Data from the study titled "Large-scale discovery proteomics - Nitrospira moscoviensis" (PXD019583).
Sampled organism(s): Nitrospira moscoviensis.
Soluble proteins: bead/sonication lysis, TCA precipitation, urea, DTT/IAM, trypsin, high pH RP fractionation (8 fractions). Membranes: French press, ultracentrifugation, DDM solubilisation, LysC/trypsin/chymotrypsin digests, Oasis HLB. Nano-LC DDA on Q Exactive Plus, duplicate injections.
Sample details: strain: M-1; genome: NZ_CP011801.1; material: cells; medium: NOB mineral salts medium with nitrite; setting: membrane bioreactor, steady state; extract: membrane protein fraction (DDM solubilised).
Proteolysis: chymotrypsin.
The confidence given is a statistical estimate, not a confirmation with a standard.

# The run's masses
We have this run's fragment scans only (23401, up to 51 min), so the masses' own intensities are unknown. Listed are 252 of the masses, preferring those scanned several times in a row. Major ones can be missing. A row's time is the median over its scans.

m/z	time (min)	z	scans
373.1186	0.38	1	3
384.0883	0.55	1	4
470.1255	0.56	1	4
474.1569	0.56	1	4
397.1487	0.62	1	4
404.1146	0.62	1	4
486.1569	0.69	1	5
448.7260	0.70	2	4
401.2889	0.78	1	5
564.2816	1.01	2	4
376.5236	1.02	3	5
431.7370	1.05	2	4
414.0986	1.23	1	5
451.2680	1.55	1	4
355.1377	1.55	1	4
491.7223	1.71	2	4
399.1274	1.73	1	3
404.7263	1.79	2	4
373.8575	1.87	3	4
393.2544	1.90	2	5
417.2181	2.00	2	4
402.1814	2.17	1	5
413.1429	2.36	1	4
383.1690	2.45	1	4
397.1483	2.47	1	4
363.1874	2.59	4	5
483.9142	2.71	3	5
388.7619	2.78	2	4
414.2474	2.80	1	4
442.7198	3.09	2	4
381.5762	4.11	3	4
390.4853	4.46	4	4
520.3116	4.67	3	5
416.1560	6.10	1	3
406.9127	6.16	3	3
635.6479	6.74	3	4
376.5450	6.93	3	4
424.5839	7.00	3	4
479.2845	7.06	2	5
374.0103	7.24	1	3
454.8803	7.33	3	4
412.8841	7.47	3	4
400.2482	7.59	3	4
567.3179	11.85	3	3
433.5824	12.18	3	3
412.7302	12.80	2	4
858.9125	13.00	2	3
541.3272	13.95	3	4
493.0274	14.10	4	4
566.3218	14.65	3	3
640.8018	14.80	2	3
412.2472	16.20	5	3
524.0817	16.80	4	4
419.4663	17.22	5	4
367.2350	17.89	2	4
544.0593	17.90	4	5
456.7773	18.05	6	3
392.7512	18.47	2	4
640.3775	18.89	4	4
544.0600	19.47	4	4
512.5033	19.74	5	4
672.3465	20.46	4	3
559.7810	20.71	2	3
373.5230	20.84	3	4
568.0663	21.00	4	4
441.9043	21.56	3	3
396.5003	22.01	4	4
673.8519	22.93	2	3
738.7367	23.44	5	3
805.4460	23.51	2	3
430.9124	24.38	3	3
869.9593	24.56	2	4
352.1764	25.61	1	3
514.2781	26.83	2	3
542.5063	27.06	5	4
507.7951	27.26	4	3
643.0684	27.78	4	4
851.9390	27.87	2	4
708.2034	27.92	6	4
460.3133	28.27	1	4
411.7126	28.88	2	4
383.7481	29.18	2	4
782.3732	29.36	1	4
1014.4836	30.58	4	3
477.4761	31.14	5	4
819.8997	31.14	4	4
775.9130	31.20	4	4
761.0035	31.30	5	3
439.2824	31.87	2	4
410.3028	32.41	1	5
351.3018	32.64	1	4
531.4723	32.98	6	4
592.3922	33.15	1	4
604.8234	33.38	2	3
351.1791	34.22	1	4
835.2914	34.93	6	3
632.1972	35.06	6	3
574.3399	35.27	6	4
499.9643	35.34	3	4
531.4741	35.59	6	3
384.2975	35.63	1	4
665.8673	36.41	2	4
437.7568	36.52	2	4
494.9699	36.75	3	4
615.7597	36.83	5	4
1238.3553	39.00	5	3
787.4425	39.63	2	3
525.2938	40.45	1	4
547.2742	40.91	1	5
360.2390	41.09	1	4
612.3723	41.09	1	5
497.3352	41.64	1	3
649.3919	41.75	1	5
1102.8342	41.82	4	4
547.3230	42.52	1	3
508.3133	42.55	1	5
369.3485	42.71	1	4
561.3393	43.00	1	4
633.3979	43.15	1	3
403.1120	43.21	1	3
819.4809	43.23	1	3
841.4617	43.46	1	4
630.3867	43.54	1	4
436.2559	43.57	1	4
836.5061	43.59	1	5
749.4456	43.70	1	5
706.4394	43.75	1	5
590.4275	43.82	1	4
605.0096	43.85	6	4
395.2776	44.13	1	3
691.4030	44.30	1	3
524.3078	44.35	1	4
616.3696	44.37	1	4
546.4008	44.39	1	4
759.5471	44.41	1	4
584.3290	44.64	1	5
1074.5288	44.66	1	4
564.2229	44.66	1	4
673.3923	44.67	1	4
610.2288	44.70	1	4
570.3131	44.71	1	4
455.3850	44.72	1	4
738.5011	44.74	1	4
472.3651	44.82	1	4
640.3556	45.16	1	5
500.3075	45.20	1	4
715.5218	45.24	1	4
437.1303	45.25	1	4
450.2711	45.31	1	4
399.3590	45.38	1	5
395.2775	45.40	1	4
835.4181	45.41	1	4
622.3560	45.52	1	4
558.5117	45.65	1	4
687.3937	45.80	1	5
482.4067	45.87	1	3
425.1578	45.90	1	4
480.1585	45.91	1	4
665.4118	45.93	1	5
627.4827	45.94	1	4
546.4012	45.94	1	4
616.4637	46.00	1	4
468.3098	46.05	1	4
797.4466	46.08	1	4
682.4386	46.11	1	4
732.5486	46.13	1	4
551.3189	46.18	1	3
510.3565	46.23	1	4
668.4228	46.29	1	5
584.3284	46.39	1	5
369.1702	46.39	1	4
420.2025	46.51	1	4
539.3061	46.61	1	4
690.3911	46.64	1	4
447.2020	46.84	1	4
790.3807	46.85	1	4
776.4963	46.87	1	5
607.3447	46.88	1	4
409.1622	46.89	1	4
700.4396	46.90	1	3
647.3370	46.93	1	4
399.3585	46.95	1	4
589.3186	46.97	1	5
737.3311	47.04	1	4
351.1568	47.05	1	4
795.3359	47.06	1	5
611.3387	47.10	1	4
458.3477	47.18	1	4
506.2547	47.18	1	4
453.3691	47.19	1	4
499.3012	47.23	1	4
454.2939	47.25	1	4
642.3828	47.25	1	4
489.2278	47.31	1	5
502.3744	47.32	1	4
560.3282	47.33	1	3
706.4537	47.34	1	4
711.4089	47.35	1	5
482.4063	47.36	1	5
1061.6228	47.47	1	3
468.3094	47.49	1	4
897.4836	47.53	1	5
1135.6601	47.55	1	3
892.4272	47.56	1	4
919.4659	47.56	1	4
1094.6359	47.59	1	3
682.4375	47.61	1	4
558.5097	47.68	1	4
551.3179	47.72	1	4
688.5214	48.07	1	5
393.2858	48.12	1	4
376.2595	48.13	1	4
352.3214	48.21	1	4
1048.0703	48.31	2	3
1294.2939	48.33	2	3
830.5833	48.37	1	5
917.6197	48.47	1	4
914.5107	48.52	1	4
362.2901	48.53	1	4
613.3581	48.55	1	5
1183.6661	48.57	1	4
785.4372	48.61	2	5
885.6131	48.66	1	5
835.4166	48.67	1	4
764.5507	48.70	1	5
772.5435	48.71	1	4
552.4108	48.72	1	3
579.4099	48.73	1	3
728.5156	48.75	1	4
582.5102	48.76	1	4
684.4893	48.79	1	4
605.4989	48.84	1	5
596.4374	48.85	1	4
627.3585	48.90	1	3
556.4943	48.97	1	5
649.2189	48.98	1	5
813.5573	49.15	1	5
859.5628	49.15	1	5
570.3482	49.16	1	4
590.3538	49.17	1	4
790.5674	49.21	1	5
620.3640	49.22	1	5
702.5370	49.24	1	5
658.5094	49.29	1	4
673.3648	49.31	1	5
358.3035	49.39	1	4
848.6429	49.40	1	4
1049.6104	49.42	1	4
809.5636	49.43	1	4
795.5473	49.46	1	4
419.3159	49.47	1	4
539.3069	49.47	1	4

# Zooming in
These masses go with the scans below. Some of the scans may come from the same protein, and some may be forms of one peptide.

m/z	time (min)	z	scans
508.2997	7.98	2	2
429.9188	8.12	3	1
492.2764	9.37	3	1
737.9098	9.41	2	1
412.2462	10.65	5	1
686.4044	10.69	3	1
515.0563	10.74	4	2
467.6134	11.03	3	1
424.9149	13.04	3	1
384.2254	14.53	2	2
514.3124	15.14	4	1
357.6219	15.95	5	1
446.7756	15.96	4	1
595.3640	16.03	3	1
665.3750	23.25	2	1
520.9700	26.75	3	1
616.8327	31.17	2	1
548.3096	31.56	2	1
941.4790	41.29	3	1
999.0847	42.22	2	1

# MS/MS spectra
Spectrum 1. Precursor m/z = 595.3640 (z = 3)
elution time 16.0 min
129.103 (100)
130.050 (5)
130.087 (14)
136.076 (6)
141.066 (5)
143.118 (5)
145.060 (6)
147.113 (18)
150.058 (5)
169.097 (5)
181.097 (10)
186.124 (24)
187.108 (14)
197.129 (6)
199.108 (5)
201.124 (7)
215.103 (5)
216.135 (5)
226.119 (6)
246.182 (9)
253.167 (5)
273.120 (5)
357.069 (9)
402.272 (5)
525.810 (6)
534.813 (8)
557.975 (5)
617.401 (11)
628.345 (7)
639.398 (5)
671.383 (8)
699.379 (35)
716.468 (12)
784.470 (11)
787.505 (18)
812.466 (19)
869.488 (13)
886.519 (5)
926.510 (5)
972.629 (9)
Rank 1: LREAASAIGKAVSKGVVK 99%
Labelled peaks:
m/z 129.103: y1-H2O
m/z 130.087: y1-NH3
m/z 147.113: y1
m/z 169.097: int. VS-H2O
m/z 186.124: int. GK
m/z 187.108: int. VS
m/z 216.135: int. SK
m/z 246.182: y2
m/z 253.167: b2-NH3
m/z 402.272: y4
m/z 525.810: b11-H2O²⁺
m/z 534.813: b11²⁺
m/z 617.401: y6
m/z 628.345: b6
m/z 671.383: a7
m/z 699.379: b7
m/z 716.468: y7
m/z 784.470: a8
m/z 787.505: y8
m/z 812.466: b8
m/z 869.488: b9
m/z 972.629: y10

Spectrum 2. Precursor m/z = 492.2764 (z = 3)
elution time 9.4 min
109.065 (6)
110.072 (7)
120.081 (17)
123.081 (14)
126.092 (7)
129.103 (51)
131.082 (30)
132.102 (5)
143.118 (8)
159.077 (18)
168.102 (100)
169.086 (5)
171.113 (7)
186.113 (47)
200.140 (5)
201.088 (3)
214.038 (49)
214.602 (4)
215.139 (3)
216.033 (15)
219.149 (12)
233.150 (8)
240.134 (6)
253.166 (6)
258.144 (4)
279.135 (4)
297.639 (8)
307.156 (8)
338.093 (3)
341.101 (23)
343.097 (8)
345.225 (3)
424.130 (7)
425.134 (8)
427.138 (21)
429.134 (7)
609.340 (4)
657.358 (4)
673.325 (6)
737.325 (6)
Rank 1: SAVAEKKAEEAKTL 85%
Labelled peaks:
m/z 131.082: a2
m/z 132.102: y1
m/z 159.077: b2
m/z 215.139: y2-H2O
m/z 233.150: y2
m/z 240.134: b3-H2O
m/z 258.144: b3
m/z 609.340: y11²⁺

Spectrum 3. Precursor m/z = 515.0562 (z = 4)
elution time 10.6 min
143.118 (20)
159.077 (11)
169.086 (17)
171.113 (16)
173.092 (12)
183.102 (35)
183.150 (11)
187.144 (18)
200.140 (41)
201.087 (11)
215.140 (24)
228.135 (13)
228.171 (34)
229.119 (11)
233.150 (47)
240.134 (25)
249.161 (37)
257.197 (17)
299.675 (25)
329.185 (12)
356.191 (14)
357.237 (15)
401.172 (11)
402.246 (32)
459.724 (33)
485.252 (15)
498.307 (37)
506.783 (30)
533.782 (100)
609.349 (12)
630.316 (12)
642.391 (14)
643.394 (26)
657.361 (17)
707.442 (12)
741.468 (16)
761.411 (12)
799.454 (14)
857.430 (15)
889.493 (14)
Against scan 2, this peptide measures about 582.39 Da heavier. Shared peaks include that scan's y2 and y11²⁺. Shifted by that mass: that scan's b2 to 741.468 (b7 here).
Rank 1: VKKVQSAVAEKKAEEAKTL 90%
Labelled peaks:
m/z 215.140: y2-H2O
m/z 228.171: b2
m/z 233.150: y2
m/z 609.349: y11²⁺
m/z 741.468: b7
m/z 761.411: y7
m/z 889.493: y8

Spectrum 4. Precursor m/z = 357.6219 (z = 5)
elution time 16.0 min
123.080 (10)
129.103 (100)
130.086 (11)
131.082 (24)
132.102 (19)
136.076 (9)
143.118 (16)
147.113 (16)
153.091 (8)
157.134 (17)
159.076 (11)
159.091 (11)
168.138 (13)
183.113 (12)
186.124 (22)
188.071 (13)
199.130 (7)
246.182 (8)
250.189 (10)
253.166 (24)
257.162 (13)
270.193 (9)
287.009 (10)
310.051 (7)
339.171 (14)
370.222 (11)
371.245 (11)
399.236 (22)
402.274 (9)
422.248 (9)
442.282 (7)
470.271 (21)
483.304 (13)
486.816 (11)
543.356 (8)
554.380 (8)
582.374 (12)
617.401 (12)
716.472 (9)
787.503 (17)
The same neutral mass as scan 1, in a different charge state and at about the same time. Recurring here: that scan's y1, y2, y4, y6, y7 and y8.
Rank 1: LREAASAIGKAVSKGVVK 99%
Labelled peaks:
m/z 129.103: y1-H2O
m/z 130.086: y1-NH3
m/z 147.113: y1
m/z 246.182: y2
m/z 253.166: b2-NH3
m/z 257.162: int. GKA
m/z 270.193: b2
m/z 371.245: a3
m/z 399.236: b3
m/z 402.274: y4
m/z 470.271: b4
m/z 486.816: y10²⁺
m/z 543.356: y11²⁺
m/z 617.401: y6
m/z 716.472: y7
m/z 787.503: y8

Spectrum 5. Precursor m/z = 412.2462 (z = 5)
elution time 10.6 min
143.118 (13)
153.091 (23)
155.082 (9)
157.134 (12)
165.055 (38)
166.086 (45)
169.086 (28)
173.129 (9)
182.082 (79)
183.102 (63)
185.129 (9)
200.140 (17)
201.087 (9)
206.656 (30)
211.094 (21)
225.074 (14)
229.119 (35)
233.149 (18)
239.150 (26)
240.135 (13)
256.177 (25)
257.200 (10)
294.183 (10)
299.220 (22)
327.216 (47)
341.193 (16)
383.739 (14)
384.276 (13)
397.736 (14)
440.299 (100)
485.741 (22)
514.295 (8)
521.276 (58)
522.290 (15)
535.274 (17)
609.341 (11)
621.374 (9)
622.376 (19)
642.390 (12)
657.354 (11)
Rank 1: VKKVQSAVAEKKAEEAKTL 60%
Labelled peaks:
m/z 233.149: y2
m/z 341.193: y16⁵⁺
m/z 609.341: y11²⁺

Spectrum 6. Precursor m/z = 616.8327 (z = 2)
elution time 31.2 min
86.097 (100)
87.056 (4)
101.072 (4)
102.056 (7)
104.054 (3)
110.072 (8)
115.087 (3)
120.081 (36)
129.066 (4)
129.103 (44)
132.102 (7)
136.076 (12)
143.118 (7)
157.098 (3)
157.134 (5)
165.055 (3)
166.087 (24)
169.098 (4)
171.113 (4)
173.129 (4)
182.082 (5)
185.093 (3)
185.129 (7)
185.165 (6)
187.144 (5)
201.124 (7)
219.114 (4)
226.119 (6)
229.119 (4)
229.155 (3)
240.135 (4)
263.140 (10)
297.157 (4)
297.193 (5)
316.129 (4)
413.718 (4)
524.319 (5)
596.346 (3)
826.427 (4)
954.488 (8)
Rank 1: AGPAKVSLDDLF 85%
Labelled peaks:
m/z 86.097: immonium L/I
m/z 101.072: a2
m/z 120.081: immonium F
m/z 129.066: b2
m/z 166.087: y1
m/z 169.098: int. PA
m/z 173.129: int. SL-CO
m/z 201.124: int. SL
m/z 226.119: b3
m/z 229.119: int. LD
m/z 297.157: b4
m/z 297.193: int. PAK
m/z 524.319: b6
m/z 954.488: b10

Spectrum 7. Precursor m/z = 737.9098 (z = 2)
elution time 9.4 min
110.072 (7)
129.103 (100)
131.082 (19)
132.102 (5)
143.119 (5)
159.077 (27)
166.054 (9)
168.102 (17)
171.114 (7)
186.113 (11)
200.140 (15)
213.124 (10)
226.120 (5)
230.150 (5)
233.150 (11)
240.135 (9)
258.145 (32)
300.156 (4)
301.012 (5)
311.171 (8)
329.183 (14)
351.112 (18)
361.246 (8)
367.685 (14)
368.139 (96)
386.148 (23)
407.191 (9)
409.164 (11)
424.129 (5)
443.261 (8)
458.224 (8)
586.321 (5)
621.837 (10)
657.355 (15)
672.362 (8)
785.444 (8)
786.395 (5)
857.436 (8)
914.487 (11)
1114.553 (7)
The same neutral mass as scan 2, at another charge and at about the same time. The peaks in common include scan 2's b2, b3, y1 and y2.
Rank 1: SAVAEKKAEEAKTL 99%
Labelled peaks:
m/z 131.082: a2
m/z 132.102: y1
m/z 159.077: b2
m/z 230.150: a3
m/z 233.150: y2
m/z 240.135: b3-H2O
m/z 258.145: b3
m/z 300.156: int. VAE
m/z 311.171: b4-H2O
m/z 329.183: b4
m/z 361.246: y3
m/z 458.224: b5
m/z 586.321: b6
m/z 621.837: b12²⁺
m/z 672.362: b13²⁺
m/z 914.487: b9

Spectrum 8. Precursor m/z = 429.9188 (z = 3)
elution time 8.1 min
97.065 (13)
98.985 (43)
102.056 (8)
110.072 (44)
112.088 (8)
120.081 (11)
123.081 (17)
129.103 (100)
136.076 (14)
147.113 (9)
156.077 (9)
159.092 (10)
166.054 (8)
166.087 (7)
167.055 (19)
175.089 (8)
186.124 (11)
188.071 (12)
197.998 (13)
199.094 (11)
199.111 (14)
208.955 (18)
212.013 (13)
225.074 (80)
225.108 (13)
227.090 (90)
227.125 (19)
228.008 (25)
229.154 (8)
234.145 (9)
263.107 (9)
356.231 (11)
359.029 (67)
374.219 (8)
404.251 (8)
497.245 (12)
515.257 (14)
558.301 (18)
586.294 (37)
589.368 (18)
Rank 1: REAASAIGKAVSK 90%
Labelled peaks:
m/z 102.056: immonium E
m/z 112.088: immonium R-NH3
m/z 129.103: y1-H2O
m/z 147.113: y1
m/z 234.145: y2
m/z 404.251: y4
m/z 497.245: b5-H2O
m/z 515.257: b5
m/z 558.301: a6
m/z 586.294: b6
m/z 589.368: y6

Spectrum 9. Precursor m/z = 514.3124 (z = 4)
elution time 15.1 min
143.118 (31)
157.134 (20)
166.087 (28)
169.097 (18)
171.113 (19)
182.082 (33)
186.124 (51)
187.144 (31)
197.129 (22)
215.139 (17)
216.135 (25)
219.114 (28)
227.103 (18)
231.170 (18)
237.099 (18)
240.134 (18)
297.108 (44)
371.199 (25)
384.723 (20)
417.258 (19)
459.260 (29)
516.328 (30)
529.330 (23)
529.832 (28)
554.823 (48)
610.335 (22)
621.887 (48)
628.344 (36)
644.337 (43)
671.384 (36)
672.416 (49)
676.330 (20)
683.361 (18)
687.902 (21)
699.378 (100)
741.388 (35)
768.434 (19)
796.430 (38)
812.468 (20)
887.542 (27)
Compared with scan 4, this peptide measures about 270.15 Da heavier. Moved by the same mass, divided by the ion's charge: scan 4's y1 to 417.258 (y3 here), y2 to 516.328 (y4 here), y4 to 672.416 (y6 here), y6 to 887.542 (y8 here), y10²⁺ to 621.887 (y12²⁺ here).
Rank 1: LREAASAIGKAVSKGVVKRN 90%
Labelled peaks:
m/z 417.258: y3
m/z 516.328: y4
m/z 529.330: y10²⁺
m/z 529.832: y10²⁺+i
m/z 610.335: b6-H2O
m/z 621.887: y12²⁺
m/z 628.344: b6
m/z 671.384: a7
m/z 672.416: y6
m/z 699.378: b7
m/z 812.468: b8
m/z 887.542: y8

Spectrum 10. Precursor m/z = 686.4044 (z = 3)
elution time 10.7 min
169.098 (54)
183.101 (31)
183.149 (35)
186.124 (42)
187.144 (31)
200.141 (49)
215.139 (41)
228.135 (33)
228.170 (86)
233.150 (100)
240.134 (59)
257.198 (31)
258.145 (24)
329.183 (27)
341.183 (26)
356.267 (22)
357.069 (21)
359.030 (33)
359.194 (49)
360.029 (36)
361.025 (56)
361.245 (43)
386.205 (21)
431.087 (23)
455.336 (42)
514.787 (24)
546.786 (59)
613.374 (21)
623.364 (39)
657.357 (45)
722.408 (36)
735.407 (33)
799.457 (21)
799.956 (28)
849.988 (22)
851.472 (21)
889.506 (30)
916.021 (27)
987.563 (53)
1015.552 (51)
Same neutral mass as scan 3, at another charge and at about the same time. The peaks in common include scan 3's b2, y2 and y8.
Rank 1: VKKVQSAVAEKKAEEAKTL 90%
Labelled peaks:
m/z 215.139: y2-H2O
m/z 228.170: b2
m/z 233.150: y2
m/z 240.134: int. SAV-H2O
m/z 258.145: int. SAV
m/z 329.183: int. AEK
m/z 356.267: b3
m/z 361.245: y3
m/z 386.205: int. VQSA
m/z 455.336: b4
m/z 851.472: y16²⁺
m/z 889.506: y8

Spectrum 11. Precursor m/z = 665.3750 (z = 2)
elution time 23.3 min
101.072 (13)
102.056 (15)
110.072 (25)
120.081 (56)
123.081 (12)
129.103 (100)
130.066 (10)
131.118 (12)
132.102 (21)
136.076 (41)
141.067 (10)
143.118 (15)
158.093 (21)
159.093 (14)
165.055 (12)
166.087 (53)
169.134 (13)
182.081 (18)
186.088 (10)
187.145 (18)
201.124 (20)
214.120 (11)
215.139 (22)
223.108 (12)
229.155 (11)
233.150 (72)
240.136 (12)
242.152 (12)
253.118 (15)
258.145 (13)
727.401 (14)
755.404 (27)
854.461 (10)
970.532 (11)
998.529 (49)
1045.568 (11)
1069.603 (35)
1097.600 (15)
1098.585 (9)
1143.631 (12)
Rank 1: LLRGGEEVSGVTL 90%
Labelled peaks:
m/z 102.056: immonium E
m/z 132.102: y1
m/z 215.139: y2-H2O
m/z 233.150: y2
m/z 240.136: int. GVT-H2O
m/z 258.145: int. GVT
m/z 755.404: b7
m/z 970.532: a10
m/z 998.529: b10
m/z 1069.603: a11
m/z 1097.600: b11

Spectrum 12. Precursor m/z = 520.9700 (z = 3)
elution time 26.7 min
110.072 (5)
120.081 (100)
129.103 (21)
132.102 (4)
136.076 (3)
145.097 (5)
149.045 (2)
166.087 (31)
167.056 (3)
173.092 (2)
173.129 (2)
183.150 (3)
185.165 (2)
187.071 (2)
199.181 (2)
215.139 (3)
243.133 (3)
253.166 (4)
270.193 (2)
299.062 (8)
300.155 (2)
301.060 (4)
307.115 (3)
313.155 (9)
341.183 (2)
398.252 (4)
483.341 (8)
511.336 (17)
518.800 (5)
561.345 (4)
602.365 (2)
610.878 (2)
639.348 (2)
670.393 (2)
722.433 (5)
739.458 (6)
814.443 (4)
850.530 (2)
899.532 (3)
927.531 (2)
Rank 1: IRQLPNKGEIVFF 99%
Labelled peaks:
m/z 120.081: immonium F
m/z 166.087: y1
m/z 187.071: int. GE
m/z 215.139: int. EI-CO
m/z 243.133: int. EI
m/z 253.166: b2-NH3
m/z 270.193: b2
m/z 300.155: int. GEI
m/z 313.155: y2
m/z 398.252: b3
m/z 483.341: a4
m/z 511.336: b4
m/z 518.800: b9²⁺
m/z 639.348: int. PNKGEI
m/z 722.433: b6
m/z 850.530: b7

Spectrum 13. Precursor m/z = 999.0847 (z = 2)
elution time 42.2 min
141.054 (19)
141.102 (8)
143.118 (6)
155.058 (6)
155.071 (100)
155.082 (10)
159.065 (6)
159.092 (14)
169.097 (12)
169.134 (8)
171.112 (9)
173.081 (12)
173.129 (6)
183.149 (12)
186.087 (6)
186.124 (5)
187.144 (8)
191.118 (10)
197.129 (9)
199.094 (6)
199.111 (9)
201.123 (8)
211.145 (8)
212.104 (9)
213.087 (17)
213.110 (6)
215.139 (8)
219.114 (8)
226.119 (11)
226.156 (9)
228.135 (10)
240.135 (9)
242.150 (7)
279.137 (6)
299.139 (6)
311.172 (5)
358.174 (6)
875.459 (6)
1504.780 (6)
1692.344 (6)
Rank 1: unidentified

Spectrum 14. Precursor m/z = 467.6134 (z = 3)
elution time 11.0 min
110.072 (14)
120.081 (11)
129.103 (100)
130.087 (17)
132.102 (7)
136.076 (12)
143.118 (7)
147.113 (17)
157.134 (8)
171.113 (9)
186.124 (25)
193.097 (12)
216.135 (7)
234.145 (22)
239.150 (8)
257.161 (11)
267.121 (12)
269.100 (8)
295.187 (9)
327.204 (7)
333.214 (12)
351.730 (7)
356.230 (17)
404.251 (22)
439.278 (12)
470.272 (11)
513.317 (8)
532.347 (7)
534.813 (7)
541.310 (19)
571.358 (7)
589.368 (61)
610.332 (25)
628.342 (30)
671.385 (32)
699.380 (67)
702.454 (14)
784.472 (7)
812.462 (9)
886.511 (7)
Against scan 8, this peptide measures about 113.08 Da heavier. The peaks in common include scan 8's y1, y2, y4 and y6. Moved by the same mass: scan 8's b5 to 628.342 (b6 here), b6 to 699.380 (b7 here).
Rank 1: LREAASAIGKAVSK 99%
Labelled peaks:
m/z 129.103: y1-H2O
m/z 130.087: y1-NH3
m/z 143.118: int. IG-CO
m/z 147.113: y1
m/z 171.113: int. IG
m/z 186.124: int. GK
m/z 216.135: y2-H2O
m/z 234.145: y2
m/z 257.161: int. GKA
m/z 295.187: y6²⁺
m/z 333.214: y3
m/z 351.730: y7²⁺
m/z 356.230: int. GKAV
m/z 404.251: y4
m/z 470.272: b4
m/z 513.317: a5
m/z 532.347: y5
m/z 534.813: b11²⁺
m/z 541.310: b5
m/z 571.358: y6-H2O
m/z 589.368: y6
m/z 610.332: b6-H2O
m/z 628.342: b6
m/z 671.385: a7
m/z 699.380: b7
m/z 702.454: y7
m/z 784.472: a8
m/z 812.462: b8

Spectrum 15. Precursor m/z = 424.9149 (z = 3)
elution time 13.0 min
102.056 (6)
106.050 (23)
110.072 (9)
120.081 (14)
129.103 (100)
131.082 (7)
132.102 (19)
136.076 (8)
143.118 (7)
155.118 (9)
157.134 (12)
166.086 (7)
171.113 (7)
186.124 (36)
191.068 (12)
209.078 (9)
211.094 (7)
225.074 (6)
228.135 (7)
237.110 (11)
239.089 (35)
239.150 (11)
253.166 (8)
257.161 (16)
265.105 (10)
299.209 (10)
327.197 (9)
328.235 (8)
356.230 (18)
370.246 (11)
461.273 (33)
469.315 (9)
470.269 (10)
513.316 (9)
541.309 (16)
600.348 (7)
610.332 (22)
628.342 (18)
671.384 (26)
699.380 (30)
Relative to scan 14, this peptide measures about 128.10 Da lighter. Recurring here: scan 14's b4, b5, b6 and b7. Moved by the same mass: that scan's y2 to 106.050 (y1 here), y6 to 461.273 (y5 here).
Rank 1: LREAASAIGKAVS 99%
Labelled peaks:
m/z 102.056: immonium E
m/z 106.050: y1
m/z 253.166: b2-NH3
m/z 257.161: int. GKA
m/z 299.209: int. IGK
m/z 356.230: int. GKAV
m/z 370.246: int. AIGK
m/z 461.273: y5
m/z 470.269: b4
m/z 513.316: a5
m/z 541.309: b5
m/z 600.348: a6
m/z 610.332: b6-H2O
m/z 628.342: b6
m/z 671.384: a7
m/z 699.380: b7

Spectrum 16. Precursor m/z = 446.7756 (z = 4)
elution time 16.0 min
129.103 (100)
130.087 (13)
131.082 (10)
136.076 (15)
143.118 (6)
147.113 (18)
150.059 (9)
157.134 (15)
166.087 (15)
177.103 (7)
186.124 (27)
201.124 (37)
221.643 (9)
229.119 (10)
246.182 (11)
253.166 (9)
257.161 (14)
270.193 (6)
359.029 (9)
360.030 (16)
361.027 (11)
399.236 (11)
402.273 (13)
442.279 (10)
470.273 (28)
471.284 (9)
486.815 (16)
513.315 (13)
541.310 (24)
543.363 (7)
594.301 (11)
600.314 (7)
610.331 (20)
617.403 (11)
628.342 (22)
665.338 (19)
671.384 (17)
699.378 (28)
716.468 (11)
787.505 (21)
Same neutral mass as scan 4, in a different charge state and at about the same time. Shared peaks include scan 4's b4, y1, y2, y4, y6, y7, y8 and y10²⁺.
Rank 1: LREAASAIGKAVSKGVVK 99%
Labelled peaks:
m/z 129.103: y1-H2O
m/z 130.087: y1-NH3
m/z 147.113: y1
m/z 186.124: int. GK
m/z 246.182: y2
m/z 253.166: b2-NH3
m/z 257.161: int. GKA
m/z 270.193: b2
m/z 399.236: b3
m/z 402.273: y4
m/z 442.279: a4
m/z 470.273: b4
m/z 486.815: y10²⁺
m/z 513.315: a5
m/z 541.310: b5
m/z 610.331: b6-H2O
m/z 617.403: y6
m/z 628.342: b6
m/z 671.384: a7
m/z 699.378: b7
m/z 716.468: y7
m/z 787.505: y8

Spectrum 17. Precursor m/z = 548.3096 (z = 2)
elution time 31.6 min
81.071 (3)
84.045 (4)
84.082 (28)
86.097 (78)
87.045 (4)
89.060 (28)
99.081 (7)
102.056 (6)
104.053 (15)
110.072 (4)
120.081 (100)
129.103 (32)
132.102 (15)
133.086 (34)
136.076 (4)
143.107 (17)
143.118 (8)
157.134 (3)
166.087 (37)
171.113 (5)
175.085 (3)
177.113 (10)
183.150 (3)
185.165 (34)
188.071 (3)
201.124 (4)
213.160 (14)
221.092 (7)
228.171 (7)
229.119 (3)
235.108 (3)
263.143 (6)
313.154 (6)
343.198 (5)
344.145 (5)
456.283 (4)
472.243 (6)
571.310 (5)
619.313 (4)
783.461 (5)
Rank 1: VIVKDIDFF 30%
Labelled peaks:
m/z 84.082: immonium K-NH3
m/z 86.097: immonium L/I
m/z 120.081: immonium F
m/z 166.087: y1
m/z 185.165: a2
m/z 201.124: int. DI-CO
m/z 213.160: b2
m/z 228.171: int. VK
m/z 229.119: int. DI
m/z 313.154: y2
m/z 343.198: int. VKD
m/z 344.145: int. DID
m/z 456.283: int. IVKD
m/z 472.243: int. KDID
m/z 783.461: b7

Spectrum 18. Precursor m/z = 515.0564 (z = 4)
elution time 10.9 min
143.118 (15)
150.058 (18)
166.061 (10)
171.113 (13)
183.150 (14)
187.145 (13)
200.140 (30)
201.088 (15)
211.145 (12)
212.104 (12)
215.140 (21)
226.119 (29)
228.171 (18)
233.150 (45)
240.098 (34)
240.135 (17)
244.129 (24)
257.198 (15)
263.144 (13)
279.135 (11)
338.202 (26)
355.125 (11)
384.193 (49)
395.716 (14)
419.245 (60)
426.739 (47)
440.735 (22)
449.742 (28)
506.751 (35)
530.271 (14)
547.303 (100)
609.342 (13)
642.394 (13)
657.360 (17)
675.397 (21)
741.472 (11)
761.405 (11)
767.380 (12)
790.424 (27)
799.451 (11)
The same precursor as scan 3 and at about the same time. The peaks in common include scan 3's b2, y2, y7 and y11²⁺.
Rank 1: VKKVQSAVAEKKAEEAKTL 90%
Labelled peaks:
m/z 211.145: b2-NH3
m/z 215.140: y2-H2O
m/z 228.171: b2
m/z 233.150: y2
m/z 609.342: y11²⁺
m/z 761.405: y7

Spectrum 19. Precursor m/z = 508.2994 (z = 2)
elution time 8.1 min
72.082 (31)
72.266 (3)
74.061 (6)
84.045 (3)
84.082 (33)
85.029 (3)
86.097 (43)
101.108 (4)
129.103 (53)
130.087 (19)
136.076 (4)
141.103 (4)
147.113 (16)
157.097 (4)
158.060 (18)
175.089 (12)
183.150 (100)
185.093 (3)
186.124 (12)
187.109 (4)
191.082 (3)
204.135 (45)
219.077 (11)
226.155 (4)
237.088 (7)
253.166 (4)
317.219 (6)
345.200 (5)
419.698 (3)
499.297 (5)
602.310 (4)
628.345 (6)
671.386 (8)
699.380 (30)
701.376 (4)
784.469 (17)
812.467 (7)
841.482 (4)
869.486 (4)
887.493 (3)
Compared with scan 15, this peptide measures about 257.14 Da lighter. Shared peaks include that scan's b6 and b7. Moved by the same mass: that scan's y5 to 204.135 (y2 here).
Rank 1: LREAASAIGK 90%
Labelled peaks:
m/z 84.045: immonium E-H2O
m/z 84.082: immonium K-NH3
m/z 86.097: immonium L/I
m/z 101.108: immonium K
m/z 129.103: y1-H2O
m/z 130.087: y1-NH3
m/z 147.113: y1
m/z 186.124: y2-H2O
m/z 187.109: y2-NH3
m/z 204.135: y2
m/z 253.166: b2-NH3
m/z 317.219: y3
m/z 499.297: precursor-H2O²⁺
m/z 628.345: b6
m/z 671.386: a7
m/z 699.380: b7
m/z 784.469: a8
m/z 812.467: b8
m/z 869.486: b9

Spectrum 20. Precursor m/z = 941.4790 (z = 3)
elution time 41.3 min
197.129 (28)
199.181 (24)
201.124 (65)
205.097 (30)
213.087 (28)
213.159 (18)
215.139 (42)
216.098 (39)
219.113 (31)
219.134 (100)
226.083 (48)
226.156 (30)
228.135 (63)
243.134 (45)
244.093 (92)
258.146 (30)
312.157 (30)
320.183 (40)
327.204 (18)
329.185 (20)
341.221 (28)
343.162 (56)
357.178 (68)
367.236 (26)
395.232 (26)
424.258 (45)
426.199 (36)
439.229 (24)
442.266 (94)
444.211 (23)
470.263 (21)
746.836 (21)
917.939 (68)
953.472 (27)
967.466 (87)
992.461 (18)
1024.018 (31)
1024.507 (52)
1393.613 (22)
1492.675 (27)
Rank 1: unassigned

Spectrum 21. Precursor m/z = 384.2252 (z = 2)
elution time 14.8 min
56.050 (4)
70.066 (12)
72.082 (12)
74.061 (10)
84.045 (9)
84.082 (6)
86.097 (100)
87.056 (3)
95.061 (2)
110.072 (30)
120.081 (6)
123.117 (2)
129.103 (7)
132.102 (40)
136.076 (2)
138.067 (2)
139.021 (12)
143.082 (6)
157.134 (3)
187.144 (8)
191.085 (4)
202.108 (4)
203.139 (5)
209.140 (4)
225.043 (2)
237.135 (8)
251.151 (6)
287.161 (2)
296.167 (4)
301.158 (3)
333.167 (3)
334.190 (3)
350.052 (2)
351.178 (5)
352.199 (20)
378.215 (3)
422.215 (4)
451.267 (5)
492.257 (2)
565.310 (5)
Rank 1: TLHVNAL 60%
Labelled peaks:
m/z 72.082: immonium V
m/z 74.061: a1
m/z 86.097: immonium L/I
m/z 87.056: immonium N
m/z 110.072: immonium H
m/z 132.102: y1
m/z 187.144: a2
m/z 203.139: y2
m/z 209.140: int. HV-CO
m/z 237.135: int. HV
m/z 251.151: int. LH
m/z 334.190: b3-H2O
m/z 351.178: int. HVN
m/z 352.199: b3
m/z 422.215: int. HVNA
m/z 451.267: b4
m/z 565.310: b5

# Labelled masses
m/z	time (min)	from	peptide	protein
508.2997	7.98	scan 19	LREAASAIGK	rpsT
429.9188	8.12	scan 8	REAASAIGKAVSK	rpsT
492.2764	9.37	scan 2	SAVAEKKAEEAKTL	rpsT
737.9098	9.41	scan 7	SAVAEKKAEEAKTL	rpsT
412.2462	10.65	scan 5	VKKVQSAVAEKKAEEAKTL (uncertain)	rpsT, if the peptide is right
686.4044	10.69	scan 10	VKKVQSAVAEKKAEEAKTL	rpsT
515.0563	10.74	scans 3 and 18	VKKVQSAVAEKKAEEAKTL	rpsT
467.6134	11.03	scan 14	LREAASAIGKAVSK	rpsT
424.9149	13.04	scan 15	LREAASAIGKAVS	rpsT
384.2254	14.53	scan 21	TLHVNAL (uncertain)	rpsT, if the peptide is right
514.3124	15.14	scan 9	LREAASAIGKAVSKGVVKRN	rpsT
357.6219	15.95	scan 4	LREAASAIGKAVSKGVVK	rpsT
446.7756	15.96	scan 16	LREAASAIGKAVSKGVVK	rpsT
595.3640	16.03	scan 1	LREAASAIGKAVSKGVVK	rpsT
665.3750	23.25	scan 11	LLRGGEEVSGVTL	Putative quinol-cytochrome c reductase, cytochrome b subunit (A0A0K2G9T1)
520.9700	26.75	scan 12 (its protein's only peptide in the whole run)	IRQLPNKGEIVFF	ADP/GDP-polyphosphate phosphotransferase (A0A0K2GHC4) (rests on one peptide)
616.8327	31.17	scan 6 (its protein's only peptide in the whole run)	AGPAKVSLDDLF	infB (rests on one peptide)
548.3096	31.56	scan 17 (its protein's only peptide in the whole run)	VIVKDIDFF (only a guess)	folE, if the peptide is right (rests on one peptide)
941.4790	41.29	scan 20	not assigned	-
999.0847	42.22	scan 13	not assigned	-

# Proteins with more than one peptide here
- Scans 1, 2, 3, 4, 7, 8, 9, 10, 14, 15, 16, 18 and 19: 8 peptides of Small ribosomal subunit protein bS20 (rpsT, A0A0K2GK23). These scans cover residues 33-71 of its 92 residues. Scans 5 and 21 may belong here too.